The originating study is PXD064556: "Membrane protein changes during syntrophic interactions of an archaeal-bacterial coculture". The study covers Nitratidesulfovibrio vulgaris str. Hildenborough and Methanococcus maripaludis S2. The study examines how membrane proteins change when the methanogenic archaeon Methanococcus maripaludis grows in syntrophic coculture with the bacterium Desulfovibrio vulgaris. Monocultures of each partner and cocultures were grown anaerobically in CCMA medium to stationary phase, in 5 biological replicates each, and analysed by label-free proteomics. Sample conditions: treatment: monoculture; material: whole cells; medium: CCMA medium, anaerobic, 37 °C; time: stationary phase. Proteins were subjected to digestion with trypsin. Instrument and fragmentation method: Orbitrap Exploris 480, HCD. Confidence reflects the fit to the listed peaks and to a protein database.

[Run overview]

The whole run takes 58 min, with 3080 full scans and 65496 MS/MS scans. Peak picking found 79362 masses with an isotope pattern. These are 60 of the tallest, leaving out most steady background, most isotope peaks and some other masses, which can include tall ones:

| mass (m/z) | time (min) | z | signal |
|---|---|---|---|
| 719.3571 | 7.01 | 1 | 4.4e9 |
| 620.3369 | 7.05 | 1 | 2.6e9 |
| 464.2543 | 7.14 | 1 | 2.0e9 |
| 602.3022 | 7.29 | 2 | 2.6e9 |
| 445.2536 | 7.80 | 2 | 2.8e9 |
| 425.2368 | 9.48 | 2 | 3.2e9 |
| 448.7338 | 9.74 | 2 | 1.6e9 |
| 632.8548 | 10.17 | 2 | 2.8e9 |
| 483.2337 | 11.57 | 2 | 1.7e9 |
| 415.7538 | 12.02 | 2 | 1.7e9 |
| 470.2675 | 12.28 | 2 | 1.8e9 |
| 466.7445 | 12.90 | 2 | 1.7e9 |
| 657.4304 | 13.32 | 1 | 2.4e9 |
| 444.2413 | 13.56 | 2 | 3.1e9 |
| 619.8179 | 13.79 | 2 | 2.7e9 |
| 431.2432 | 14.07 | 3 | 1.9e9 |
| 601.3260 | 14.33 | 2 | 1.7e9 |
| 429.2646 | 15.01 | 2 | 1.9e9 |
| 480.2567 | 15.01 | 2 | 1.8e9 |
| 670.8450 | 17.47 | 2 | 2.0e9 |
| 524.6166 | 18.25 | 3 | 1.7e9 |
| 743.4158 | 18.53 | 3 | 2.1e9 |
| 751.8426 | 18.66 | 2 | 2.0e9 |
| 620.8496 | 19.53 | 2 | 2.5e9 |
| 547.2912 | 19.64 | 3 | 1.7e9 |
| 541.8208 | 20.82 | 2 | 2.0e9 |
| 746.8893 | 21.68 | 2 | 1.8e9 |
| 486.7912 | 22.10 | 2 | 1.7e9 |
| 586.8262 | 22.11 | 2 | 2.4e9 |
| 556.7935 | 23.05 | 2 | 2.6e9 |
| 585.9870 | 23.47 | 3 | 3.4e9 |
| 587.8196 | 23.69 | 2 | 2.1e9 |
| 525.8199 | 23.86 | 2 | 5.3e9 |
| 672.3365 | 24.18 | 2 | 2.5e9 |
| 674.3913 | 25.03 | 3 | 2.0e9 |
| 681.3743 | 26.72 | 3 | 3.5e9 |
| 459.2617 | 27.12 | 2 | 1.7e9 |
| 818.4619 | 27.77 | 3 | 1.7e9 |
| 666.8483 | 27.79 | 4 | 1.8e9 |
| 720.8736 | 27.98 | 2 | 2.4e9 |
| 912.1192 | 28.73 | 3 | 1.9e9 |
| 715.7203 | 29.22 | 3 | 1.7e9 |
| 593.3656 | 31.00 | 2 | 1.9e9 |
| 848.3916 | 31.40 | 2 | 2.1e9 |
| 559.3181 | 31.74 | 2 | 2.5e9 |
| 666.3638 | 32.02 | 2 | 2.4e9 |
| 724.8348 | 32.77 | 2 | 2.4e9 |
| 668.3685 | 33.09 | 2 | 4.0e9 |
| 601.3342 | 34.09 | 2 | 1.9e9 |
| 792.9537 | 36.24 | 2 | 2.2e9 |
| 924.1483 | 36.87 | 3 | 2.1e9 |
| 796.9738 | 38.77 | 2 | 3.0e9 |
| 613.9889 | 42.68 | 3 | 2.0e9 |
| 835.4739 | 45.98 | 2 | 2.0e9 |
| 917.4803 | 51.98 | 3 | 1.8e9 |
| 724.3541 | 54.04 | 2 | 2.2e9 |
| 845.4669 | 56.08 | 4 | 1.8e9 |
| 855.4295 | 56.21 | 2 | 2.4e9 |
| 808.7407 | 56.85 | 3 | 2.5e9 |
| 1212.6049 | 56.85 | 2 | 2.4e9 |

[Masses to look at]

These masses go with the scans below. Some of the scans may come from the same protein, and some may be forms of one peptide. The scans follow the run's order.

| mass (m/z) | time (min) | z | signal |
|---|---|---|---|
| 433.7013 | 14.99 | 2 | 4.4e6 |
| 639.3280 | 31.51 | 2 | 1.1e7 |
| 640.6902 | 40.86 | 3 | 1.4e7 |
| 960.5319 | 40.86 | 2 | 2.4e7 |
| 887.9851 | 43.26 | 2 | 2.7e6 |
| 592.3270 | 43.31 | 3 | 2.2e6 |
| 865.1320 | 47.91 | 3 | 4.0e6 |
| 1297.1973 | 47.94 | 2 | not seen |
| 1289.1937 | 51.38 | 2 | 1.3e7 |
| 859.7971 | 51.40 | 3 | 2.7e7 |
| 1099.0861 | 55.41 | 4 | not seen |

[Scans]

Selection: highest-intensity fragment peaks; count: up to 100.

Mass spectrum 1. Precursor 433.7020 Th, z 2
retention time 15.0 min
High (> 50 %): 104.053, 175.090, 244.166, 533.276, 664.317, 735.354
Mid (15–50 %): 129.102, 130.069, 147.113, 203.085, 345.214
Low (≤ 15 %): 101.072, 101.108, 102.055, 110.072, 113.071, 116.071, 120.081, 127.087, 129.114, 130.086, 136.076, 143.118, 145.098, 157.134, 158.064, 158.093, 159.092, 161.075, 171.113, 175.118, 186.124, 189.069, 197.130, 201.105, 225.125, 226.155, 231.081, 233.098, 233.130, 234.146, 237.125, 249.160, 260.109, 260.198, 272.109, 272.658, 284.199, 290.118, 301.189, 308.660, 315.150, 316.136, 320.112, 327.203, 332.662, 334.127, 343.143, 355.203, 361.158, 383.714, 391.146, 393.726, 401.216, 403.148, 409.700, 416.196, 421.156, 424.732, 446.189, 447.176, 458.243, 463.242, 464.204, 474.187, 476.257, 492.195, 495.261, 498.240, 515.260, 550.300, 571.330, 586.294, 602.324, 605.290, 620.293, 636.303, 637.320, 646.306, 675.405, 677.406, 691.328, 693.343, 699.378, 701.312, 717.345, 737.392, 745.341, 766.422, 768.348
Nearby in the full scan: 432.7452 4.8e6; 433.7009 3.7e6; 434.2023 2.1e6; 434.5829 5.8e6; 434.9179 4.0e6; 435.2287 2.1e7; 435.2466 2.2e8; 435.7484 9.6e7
Peak labels:
mz,ion
147.113,y1
244.166,y2
345.214,y3
476.257,y4
533.276,y5
664.317,y6
332.662,y6^2+
735.354,y7
203.085,b2
334.127,b3
391.146,b4
129.102,y1-H2O
130.086,y1-NH3
226.155,y2-H2O
327.203,y3-H2O
458.243,y4-H2O
515.260,y5-H2O
646.306,y6-H2O
717.345,y7-H2O
175.090,a2
161.075,int MG-CO
189.069,int MG
233.098,int MT
260.109,int AMG
272.109,int GMT-H2O
290.118,int GMT
320.112,int MGM
421.156,int MGMT
101.108,Imm-K
104.053,Imm-M
Proposed sequence: MAMGMTPK, near certain

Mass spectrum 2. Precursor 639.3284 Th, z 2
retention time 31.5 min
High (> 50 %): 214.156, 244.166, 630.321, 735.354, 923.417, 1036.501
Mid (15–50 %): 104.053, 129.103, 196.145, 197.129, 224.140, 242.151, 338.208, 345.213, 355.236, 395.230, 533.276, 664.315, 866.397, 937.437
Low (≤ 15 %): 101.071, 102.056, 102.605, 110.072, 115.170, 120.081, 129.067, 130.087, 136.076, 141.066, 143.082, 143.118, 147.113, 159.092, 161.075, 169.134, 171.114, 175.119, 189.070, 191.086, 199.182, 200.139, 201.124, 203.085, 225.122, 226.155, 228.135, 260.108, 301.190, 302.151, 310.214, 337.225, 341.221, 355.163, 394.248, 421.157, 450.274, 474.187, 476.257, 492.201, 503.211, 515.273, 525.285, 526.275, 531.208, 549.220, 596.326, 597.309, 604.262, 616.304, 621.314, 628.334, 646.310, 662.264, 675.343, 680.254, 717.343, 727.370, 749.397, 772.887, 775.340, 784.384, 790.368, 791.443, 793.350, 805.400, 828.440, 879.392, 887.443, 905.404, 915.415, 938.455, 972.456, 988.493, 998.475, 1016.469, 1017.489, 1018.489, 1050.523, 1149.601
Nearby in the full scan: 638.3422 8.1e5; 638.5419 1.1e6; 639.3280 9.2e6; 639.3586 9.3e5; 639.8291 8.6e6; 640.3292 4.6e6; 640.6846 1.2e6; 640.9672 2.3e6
Compared with scan 1, this peptide measures about 411.25 Da heavier. Shared peaks include that scan's y1, y2, y3, y4, y5, y6 and y7.
Peak labels:
mz,ion
147.113,y1
244.166,y2
345.213,y3
476.257,y4
533.276,y5
664.315,y6
735.354,y7
866.397,y8
923.417,y9
1036.501,y10
242.151,b2
355.236,b3
129.103,y1-H2O
130.087,y1-NH3
226.155,y2-H2O
646.310,y6-H2O
717.343,y7-H2O
905.404,y9-H2O
1018.489,y10-H2O
224.140,b2-H2O
225.122,b2-NH3
337.225,b3-H2O
338.208,b3-NH3
394.248,b4-H2O
395.230,b4-NH3
525.285,b5-H2O
526.275,b5-NH3
596.326,b6-H2O
597.309,b6-NH3
727.370,b7-H2O
784.384,b8-H2O
1016.469,b10-H2O
101.071,a1
214.156,a2
630.321,precursor-H2O^2+
143.118,int LG-CO
161.075,int GM-CO
171.114,int LG
189.070,int GM
203.085,int MA
260.108,int GMA
302.151,int LGM
421.157,int MGMT
104.053,Imm-M
Proposed sequence: QLLGMAMGMTPK, near certain

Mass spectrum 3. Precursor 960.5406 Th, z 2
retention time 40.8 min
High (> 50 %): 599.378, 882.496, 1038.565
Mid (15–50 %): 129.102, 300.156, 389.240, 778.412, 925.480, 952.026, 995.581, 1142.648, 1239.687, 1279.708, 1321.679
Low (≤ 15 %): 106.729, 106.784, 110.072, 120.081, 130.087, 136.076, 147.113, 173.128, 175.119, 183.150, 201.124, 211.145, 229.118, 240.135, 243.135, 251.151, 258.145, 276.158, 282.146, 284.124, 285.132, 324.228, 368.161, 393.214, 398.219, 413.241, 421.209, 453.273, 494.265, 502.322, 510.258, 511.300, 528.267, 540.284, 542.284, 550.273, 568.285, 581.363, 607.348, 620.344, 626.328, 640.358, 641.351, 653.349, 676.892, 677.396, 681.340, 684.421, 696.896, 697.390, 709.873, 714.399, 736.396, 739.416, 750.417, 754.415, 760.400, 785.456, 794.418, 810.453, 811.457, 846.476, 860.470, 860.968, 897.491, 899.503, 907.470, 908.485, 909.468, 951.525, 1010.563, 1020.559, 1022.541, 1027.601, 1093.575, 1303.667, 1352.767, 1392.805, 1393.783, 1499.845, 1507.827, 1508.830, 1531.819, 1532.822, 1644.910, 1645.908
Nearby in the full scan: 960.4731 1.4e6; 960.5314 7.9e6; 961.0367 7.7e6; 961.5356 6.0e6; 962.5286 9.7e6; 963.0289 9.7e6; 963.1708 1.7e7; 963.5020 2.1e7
Peak labels:
mz,ion
147.113,y1
276.158,y2
389.240,y3
502.322,y4
599.378,y5
714.399,y6
882.496,y8
995.581,y9
1142.648,y10
1279.708,y11
640.358,y11^2+
696.896,y12^2+
1507.827,y13
754.415,y13^2+
846.476,y15^2+
229.118,b2
300.156,b3
413.241,b4
528.267,b5
641.351,b6
778.412,b7
925.480,b8
1038.565,b9
1321.679,b12
709.873,b13^2+
1531.819,b14
1644.910,b15
129.102,y1-H2O
130.087,y1-NH3
258.145,y2-H2O
581.363,y5-H2O
282.146,b3-H2O
510.258,b5-H2O
760.400,b7-H2O
907.470,b8-H2O
1020.559,b9-H2O
1303.667,b12-H2O
201.124,a2
750.417,a7
897.491,a8
1010.563,a9
951.525,precursor-H2O^2+
952.026,precursor-NH3^2+
183.150,int IP-CO
211.145,int IP
243.135,int LE
251.151,int LH
284.124,int PAD
324.228,int PLL
398.219,int LHF
453.273,int PLLE
494.265,int PADPL
607.348,int PADPLL
110.072,Imm-H
120.081,Imm-F
1508.830,y13 iso1
1532.822,b14 iso1
1645.908,b15 iso1
Proposed sequence: EVALDLHFIPADPLLEK, very likely

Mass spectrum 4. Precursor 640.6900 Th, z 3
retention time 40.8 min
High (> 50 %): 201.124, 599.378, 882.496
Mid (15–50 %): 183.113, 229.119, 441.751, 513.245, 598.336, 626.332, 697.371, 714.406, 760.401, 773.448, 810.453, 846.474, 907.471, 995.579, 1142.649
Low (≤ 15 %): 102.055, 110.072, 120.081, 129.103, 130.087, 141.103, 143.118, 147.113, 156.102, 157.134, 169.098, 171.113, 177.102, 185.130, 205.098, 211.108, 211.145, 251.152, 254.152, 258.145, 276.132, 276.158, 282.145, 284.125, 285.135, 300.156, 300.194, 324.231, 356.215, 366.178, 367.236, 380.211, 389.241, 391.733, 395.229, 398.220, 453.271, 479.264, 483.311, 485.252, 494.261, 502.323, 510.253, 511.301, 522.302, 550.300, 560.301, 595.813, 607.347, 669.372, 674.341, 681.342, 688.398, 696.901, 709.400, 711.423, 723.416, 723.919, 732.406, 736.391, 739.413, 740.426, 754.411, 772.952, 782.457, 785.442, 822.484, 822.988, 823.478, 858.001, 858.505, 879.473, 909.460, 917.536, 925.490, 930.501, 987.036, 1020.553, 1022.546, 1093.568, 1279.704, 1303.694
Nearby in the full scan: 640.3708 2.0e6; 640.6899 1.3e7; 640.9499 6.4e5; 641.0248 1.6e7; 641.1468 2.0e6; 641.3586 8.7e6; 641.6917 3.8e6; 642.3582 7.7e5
Same neutral mass as scan 3, at another charge and at about the same time. Shared peaks include that scan's y6, y8, y9, y10, y11, y12^2+, y13^2+ and y15^2+.
Peak labels:
mz,ion
147.113,y1
276.158,y2
389.241,y3
502.323,y4
599.378,y5
300.194,y5^2+
714.406,y6
785.442,y7
882.496,y8
441.751,y8^2+
995.579,y9
1142.649,y10
1279.704,y11
696.901,y12^2+
754.411,y13^2+
846.474,y15^2+
229.119,b2
300.156,b3
129.103,y1-H2O
130.087,y1-NH3
258.145,y2-H2O
211.108,b2-H2O
282.145,b3-H2O
395.229,b4-H2O
510.253,b5-H2O
760.401,b7-H2O
907.471,b8-H2O
1020.553,b9-H2O
102.055,a1
201.124,a2
141.103,int PA-CO
143.118,int VA-CO
157.134,int AL-CO
169.098,int PA
171.113,int VA
185.130,int AL
211.145,int IP
251.152,int LH
284.125,int PAD
285.135,int HF
324.231,int PLL
366.178,int DLH
398.220,int LHF
453.271,int PLLE
479.264,int LDLH
494.261,int PADPL
511.301,int LHFI
513.245,int DLHF
607.347,int PADPLL
110.072,Imm-H
120.081,Imm-F
Proposed sequence: EVALDLHFIPADPLLEK, near certain

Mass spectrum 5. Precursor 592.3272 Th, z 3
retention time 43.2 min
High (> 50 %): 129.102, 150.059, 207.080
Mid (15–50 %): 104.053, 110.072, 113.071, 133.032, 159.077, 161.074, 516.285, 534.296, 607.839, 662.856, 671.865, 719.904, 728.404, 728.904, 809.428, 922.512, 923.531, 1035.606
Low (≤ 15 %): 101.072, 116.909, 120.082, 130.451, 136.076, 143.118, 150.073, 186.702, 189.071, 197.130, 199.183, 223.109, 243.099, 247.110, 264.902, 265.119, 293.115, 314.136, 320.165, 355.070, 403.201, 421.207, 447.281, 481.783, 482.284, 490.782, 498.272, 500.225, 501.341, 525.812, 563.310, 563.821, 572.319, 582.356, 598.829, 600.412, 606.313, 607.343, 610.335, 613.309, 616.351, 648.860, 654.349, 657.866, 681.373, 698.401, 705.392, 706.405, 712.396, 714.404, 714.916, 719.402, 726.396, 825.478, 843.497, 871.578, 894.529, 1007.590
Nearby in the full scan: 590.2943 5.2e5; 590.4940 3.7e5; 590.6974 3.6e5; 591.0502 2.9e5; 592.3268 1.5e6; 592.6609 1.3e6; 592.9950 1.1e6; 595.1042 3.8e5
Peak labels:
mz,ion
150.059,y1
207.080,y2
320.165,y3
293.115,b2
421.207,b3
534.296,b4
843.497,b7
490.782,b8^2+
572.319,b9^2+
607.839,b10^2+
671.865,b11^2+
728.404,b12^2+
189.071,y2-H2O
403.201,b3-H2O
516.285,b4-H2O
712.396,b6-H2O
825.478,b7-H2O
481.783,b8-H2O^2+
563.310,b9-H2O^2+
598.829,b10-H2O^2+
662.856,b11-H2O^2+
719.402,b12-H2O^2+
719.904,b12-NH3^2+
265.119,a2
197.130,int PV
500.225,int HYAQ
610.335,int PVIHY
681.373,int PVIHYA
101.072,Imm-Q
104.053,Imm-M
110.072,Imm-H
136.076,Imm-Y
728.904,b12^2+ iso1
Proposed sequence: EYKLPVIHYAQLLGM, near certain

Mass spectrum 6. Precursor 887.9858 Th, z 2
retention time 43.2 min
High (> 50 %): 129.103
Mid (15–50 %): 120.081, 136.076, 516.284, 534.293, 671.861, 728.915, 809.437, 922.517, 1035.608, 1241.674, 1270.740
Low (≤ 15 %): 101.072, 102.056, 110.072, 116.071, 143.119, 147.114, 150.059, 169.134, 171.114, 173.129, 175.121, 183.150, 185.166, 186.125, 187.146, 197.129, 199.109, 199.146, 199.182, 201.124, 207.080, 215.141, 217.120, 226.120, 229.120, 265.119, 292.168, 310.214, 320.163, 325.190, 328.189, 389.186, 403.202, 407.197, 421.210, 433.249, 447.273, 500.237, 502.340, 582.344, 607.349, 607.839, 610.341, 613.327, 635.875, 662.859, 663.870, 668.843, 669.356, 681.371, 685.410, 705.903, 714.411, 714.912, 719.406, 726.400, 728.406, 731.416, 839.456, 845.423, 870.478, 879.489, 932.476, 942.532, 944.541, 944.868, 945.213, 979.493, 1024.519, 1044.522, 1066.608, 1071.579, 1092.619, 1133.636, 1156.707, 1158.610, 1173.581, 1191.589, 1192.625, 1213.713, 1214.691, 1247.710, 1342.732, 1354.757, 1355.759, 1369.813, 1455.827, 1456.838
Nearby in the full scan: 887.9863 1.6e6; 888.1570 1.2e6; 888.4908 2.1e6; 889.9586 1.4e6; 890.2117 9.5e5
The same neutral mass as scan 5, at another charge and at about the same time. Recurring here: scan 5's b3, b4, b10^2+, b11^2+, b12^2+, y1, y2 and y3.
Peak labels:
mz,ion
150.059,y1
207.080,y2
320.163,y3
433.249,y4
932.476,y8
1241.674,y11
1354.757,y12
421.210,b3
534.293,b4
607.839,b10^2+
1342.732,b11
671.861,b11^2+
728.406,b12^2+
403.202,b3-H2O
516.284,b4-H2O
662.859,b11-H2O^2+
719.406,b12-H2O^2+
102.056,a1
265.119,a2
310.214,int LPV
447.273,int PVIH
610.341,int PVIHY
681.371,int PVIHYA
101.072,Imm-Q
110.072,Imm-H
136.076,Imm-Y
1355.759,y12 iso1
Proposed sequence: EYKLPVIHYAQLLGM, near certain

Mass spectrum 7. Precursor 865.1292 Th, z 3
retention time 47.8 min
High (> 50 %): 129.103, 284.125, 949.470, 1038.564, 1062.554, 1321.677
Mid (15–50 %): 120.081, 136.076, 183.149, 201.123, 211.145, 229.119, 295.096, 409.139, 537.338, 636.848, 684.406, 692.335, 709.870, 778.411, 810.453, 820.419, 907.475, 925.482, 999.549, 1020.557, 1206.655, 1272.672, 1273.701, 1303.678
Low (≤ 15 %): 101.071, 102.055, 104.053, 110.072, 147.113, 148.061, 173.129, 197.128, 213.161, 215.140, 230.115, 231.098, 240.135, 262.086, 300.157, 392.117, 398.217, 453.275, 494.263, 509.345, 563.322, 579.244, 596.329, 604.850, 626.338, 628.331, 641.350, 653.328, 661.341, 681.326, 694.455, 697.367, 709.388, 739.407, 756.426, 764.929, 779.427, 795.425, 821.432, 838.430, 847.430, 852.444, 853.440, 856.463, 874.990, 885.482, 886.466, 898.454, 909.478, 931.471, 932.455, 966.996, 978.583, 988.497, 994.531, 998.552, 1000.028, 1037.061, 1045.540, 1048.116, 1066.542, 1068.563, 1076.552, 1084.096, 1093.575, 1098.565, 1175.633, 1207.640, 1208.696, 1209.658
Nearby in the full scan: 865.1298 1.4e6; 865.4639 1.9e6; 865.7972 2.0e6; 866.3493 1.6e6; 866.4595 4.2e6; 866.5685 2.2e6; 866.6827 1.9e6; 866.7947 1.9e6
Relative to scan 3, the neutral mass is about 673.30 Da heavier. Shared peaks include scan 3's b2, b3, b6, b7, b8, b9, b12 and b13^2+. Shifted by that mass: scan 3's y1 to 820.419 (y7 here), y2 to 949.470 (y8 here), y3 to 1062.554 (y9 here), y4 to 1175.633 (y10 here), y5 to 1272.672 (y11 here).
Peak labels:
mz,ion
148.061,y1
295.096,y2
409.139,y3
579.244,y5
692.335,y6
820.419,y7
949.470,y8
1062.554,y9
1175.633,y10
1272.672,y11
636.848,y11^2+
229.119,b2
300.157,b3
641.350,b6
778.411,b7
925.482,b8
1038.564,b9
1206.655,b11
1321.677,b12
661.341,b12^2+
709.870,b13^2+
231.098,y2-CH4SO
392.117,y3-NH3
756.426,y7-CH4SO
931.471,y8-H2O
932.455,y8-NH3
998.552,y9-CH4SO
1045.540,y9-NH3
1208.696,y11-CH4SO
604.850,y11-CH4SO^2+
628.331,y11-NH3^2+
907.475,b8-H2O
1020.557,b9-H2O
1303.678,b12-H2O
999.549,b18-NH3^2+
1084.096,b20-H2O^2+
102.055,a1
201.123,a2
183.149,int IP-CO
211.145,int IP
262.086,int NM[Oxidation]
284.125,int PAD
398.217,int LHF
494.263,int PADPL
694.455,int PLLEKL
104.053,Imm-M
110.072,Imm-H
120.081,Imm-F
Proposed sequence: EVALDLHFIPADPLLEKLGINM[Oxidation]E, near certain

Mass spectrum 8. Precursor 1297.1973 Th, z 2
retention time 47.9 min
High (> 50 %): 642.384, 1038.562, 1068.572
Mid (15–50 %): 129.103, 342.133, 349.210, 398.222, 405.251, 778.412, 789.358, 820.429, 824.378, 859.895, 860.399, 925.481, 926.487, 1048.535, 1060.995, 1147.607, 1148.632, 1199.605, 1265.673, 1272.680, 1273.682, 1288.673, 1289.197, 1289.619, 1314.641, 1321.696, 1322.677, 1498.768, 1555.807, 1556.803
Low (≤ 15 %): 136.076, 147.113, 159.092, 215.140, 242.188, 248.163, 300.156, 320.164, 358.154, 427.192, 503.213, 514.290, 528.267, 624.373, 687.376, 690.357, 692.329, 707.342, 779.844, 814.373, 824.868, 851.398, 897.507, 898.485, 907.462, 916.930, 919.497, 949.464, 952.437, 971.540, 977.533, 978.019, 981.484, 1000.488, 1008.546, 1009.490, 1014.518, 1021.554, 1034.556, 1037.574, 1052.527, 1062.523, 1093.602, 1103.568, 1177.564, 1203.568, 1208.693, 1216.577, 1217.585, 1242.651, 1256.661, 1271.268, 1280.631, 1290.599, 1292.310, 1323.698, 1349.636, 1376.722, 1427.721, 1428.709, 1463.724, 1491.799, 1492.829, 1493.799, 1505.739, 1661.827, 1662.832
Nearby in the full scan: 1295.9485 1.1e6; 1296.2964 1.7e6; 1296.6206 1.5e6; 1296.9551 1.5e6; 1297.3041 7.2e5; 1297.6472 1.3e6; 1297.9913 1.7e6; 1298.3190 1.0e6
The same neutral mass as scan 7, at another charge and at about the same time. The peaks in common include that scan's b7, b8, b9, b12, y6, y7, y8 and y11.
Peak labels:
mz,ion
692.329,y6
820.429,y7
949.464,y8
1272.680,y11
1555.807,y14
1147.607,y20^2+
300.156,b3
528.267,b5
778.412,b7
925.481,b8
1038.562,b9
1321.696,b12
1208.693,y11-CH4SO
1491.799,y14-CH4SO
907.462,b8-H2O
1288.673,precursor-NH3^2+
398.222,int LHF
926.487,b8 iso1
1556.803,y14 iso1
Proposed sequence: EVALDLHFIPADPLLEKLGINM[Oxidation]E, very likely

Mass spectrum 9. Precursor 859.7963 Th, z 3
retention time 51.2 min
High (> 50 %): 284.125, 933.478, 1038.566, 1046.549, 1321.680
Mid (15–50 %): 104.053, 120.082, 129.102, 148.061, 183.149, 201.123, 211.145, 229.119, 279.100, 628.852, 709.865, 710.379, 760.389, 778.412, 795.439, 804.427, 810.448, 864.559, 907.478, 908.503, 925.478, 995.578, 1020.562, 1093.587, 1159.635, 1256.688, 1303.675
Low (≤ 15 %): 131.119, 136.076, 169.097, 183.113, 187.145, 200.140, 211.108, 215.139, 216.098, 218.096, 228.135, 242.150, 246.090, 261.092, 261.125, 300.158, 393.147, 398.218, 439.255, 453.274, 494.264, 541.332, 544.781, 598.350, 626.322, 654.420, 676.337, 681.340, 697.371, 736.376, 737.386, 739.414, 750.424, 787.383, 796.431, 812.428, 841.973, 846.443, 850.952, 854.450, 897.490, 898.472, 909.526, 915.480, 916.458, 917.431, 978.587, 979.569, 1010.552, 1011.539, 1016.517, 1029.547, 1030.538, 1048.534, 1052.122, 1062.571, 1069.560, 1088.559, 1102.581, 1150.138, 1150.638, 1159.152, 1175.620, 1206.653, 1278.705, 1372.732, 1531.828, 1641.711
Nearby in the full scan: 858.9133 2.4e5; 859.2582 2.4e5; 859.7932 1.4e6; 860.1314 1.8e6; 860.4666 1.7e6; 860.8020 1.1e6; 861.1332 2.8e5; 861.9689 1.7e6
Relative to scan 7, this peptide measures about 16.00 Da lighter. Recurring here: that scan's b3, b7, b8, b9, b11, b12, b13^2+ and y1. Shifted by that mass: that scan's y2 to 279.100, y3 to 393.147, y6 to 676.337, y7 to 804.427, y8 to 933.478.
Peak labels:
mz,ion
148.061,y1
279.100,y2
393.147,y3
676.337,y6
804.427,y7
933.478,y8
1046.549,y9
1159.635,y10
1256.688,y11
628.852,y11^2+
229.119,b2
300.158,b3
778.412,b7
925.478,b8
1038.566,b9
1206.653,b11
1321.680,b12
709.865,b13^2+
1531.828,b14
1150.138,b21^2+
261.092,y2-H2O
916.458,y8-NH3
1029.547,y9-NH3
211.108,b2-H2O
760.389,b7-H2O
907.478,b8-H2O
1020.562,b9-H2O
1303.675,b12-H2O
201.123,a2
897.490,a8
169.097,int PA
183.149,int IP-CO
200.140,int IN-CO
211.145,int IP
218.096,int NM-CO
228.135,int IN
246.090,int NM
284.125,int PAD
398.218,int LHF
439.255,int DPLL
453.274,int PLLE
494.264,int PADPL
104.053,Imm-M
120.082,Imm-F
1150.638,b21^2+ iso1
Proposed sequence: EVALDLHFIPADPLLEKLGINME, near certain

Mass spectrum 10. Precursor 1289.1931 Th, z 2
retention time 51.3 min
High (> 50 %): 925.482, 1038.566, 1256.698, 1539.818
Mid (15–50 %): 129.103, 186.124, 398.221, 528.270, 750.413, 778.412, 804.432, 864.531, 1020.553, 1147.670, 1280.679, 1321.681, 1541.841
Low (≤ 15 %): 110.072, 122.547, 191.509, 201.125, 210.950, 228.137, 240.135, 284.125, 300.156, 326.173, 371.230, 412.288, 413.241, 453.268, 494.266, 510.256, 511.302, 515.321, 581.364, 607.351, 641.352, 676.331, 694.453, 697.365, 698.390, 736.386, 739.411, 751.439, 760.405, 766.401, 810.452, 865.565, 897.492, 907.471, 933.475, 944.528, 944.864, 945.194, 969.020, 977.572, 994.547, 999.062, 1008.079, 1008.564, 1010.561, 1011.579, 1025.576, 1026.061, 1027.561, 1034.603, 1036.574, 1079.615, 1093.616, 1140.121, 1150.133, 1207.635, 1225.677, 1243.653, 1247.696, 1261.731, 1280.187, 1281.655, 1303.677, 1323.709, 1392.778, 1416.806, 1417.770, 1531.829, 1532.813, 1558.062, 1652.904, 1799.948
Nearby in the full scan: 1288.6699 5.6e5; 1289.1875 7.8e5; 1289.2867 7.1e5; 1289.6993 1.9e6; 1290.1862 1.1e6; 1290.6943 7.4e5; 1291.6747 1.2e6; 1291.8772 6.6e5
Same neutral mass as scan 9, in a different charge state and at about the same time. The peaks in common include that scan's b9, b12, b14, b21^2+, y6, y7, y8 and y11.
Peak labels:
mz,ion
676.331,y6
804.432,y7
933.475,y8
1256.698,y11
1539.818,y14
1652.904,y15
1799.948,y16
969.020,y17^2+
300.156,b3
413.241,b4
528.270,b5
641.352,b6
778.412,b7
925.482,b8
1038.566,b9
1321.681,b12
1531.829,b14
1008.079,b18^2+
1036.574,b19^2+
1150.133,b21^2+
510.256,b5-H2O
760.405,b7-H2O
907.471,b8-H2O
1020.553,b9-H2O
1303.677,b12-H2O
999.062,b18-H2O^2+
1027.561,b19-H2O^2+
201.125,a2
750.413,a7
897.492,a8
1280.187,precursor-H2O^2+
1280.679,precursor-NH3^2+
228.137,int IN
284.125,int PAD
326.173,int DPL
371.230,int LEK
398.221,int LHF
494.266,int PADPL
511.302,int LHFI
581.364,int PLLEK
607.351,int PADPLL
694.453,int PLLEKL
110.072,Imm-H
Proposed sequence: EVALDLHFIPADPLLEKLGINME, near certain

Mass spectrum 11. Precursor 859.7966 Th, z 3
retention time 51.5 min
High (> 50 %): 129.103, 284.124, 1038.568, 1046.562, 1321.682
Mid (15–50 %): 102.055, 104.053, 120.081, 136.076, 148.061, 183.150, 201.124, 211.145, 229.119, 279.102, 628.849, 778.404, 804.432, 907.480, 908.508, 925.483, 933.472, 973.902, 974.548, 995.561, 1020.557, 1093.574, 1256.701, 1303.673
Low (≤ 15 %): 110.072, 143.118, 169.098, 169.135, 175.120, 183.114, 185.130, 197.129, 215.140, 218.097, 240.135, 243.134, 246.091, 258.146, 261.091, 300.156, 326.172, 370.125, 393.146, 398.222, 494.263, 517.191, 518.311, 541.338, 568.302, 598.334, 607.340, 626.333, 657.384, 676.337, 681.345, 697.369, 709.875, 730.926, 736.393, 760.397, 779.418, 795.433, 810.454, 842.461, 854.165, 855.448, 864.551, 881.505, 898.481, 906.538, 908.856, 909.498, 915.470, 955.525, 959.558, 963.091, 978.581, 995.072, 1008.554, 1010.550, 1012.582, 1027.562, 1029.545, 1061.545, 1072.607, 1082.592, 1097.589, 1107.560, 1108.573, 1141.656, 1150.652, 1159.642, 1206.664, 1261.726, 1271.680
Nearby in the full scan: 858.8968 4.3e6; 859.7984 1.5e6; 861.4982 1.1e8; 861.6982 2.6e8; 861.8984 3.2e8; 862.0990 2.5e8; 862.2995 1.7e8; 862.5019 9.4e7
Same precursor as scan 9 and at about the same time. Recurring here: scan 9's y3, y6, y7, y8, y9, y10, y11 and y11^2+.
Peak labels:
mz,ion
148.061,y1
279.102,y2
393.146,y3
676.337,y6
804.432,y7
933.472,y8
1046.562,y9
1159.642,y10
1256.701,y11
628.849,y11^2+
229.119,b2
300.156,b3
778.404,b7
925.483,b8
1038.568,b9
1206.664,b11
1321.682,b12
709.875,b13^2+
261.091,y2-H2O
915.470,y8-H2O
1029.545,y9-NH3
760.397,b7-H2O
907.480,b8-H2O
1020.557,b9-H2O
1303.673,b12-H2O
1027.562,b19-H2O^2+
102.055,a1
201.124,a2
169.098,int PA
183.150,int IP-CO
185.130,int AL
211.145,int IP
215.140,int LE-CO
218.097,int NM-CO
240.135,int EK-H2O
243.134,int LE
246.091,int NM
258.146,int EK
284.124,int PAD
326.172,int DPL
398.222,int LHF
494.263,int PADPL
104.053,Imm-M
110.072,Imm-H
120.081,Imm-F
Proposed sequence: EVALDLHFIPADPLLEKLGINME, near certain

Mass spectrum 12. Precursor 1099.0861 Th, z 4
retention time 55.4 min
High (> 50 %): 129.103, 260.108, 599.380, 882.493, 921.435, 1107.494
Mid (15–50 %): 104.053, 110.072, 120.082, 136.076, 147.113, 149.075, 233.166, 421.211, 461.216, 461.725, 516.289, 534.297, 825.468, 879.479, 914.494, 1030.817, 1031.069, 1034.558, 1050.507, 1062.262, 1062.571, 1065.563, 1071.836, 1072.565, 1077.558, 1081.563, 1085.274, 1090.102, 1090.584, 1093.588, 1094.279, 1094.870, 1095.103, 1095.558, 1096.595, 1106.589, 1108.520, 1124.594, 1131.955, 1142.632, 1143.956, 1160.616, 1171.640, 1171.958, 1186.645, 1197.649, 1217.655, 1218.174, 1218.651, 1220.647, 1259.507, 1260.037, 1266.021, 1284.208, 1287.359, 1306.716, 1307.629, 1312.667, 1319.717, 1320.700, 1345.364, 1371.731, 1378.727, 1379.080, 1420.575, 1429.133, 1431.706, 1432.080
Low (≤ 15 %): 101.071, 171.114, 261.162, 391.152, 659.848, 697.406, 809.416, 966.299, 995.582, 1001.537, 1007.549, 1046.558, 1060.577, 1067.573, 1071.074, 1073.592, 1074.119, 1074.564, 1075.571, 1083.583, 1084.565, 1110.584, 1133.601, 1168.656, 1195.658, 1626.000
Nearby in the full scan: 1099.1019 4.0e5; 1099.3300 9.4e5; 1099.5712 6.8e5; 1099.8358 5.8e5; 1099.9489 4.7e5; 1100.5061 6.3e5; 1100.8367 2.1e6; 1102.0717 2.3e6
Peak labels:
mz,ion
147.113,y1
599.380,y5
882.493,y8
995.582,y9
1142.632,y10
1217.655,y22^2+
879.479,y24^3+
421.211,b3
534.297,b4
914.494,b16^2+
129.103,y1-H2O
516.289,b4-H2O
1197.649,b10-NH3
101.071,Imm-Q
104.053,Imm-M
110.072,Imm-H
120.082,Imm-F
136.076,Imm-Y
Proposed sequence: EYKLPVIHYAQLLGMAMGMTPKEVALDLHFIPADPLLEK selected as M+1, toss-up or EYKLPVIHYAQ[Deamidated]LLGMAMGMTPKEVALDLHFIPADPLLEK, long shot
The 1 Da shift has two readings: isotope or deamidation.

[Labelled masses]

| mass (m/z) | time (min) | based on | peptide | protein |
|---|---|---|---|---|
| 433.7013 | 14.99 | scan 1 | MAMGMTPK | hdrB1 |
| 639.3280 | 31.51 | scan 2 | QLLGMAMGMTPK | hdrB1 |
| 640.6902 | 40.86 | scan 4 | EVALDLHFIPADPLLEK | hdrB1 |
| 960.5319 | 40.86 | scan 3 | EVALDLHFIPADPLLEK | hdrB1 |
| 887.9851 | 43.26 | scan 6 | EYKLPVIHYAQLLGM | hdrB1 |
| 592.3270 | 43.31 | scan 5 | EYKLPVIHYAQLLGM | hdrB1 |
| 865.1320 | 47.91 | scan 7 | EVALDLHFIPADPLLEKLGINM[Oxidation]E | hdrB1 |
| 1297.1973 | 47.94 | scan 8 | EVALDLHFIPADPLLEKLGINM[Oxidation]E | hdrB1 |
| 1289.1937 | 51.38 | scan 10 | EVALDLHFIPADPLLEKLGINME | hdrB1 |
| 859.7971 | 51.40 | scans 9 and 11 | EVALDLHFIPADPLLEKLGINME | hdrB1 |
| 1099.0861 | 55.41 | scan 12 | EYKLPVIHYAQLLGMAMGMTPKEVALDLHFIPADPLLEK selected as M+1 (only a guess) | hdrB1, if the peptide is right |

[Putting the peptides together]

- Scans 1, 2, 3, 4, 5, 6, 7, 8, 9, 10 and 11: 5 peptides of H(2)/formate:CoB-CoM heterodisulfide,ferredoxin reductase subunit B1 (hdrB1, Q6LY38). These scans cover residues 257-301 of its 301 residues. Scan 12 may belong here too.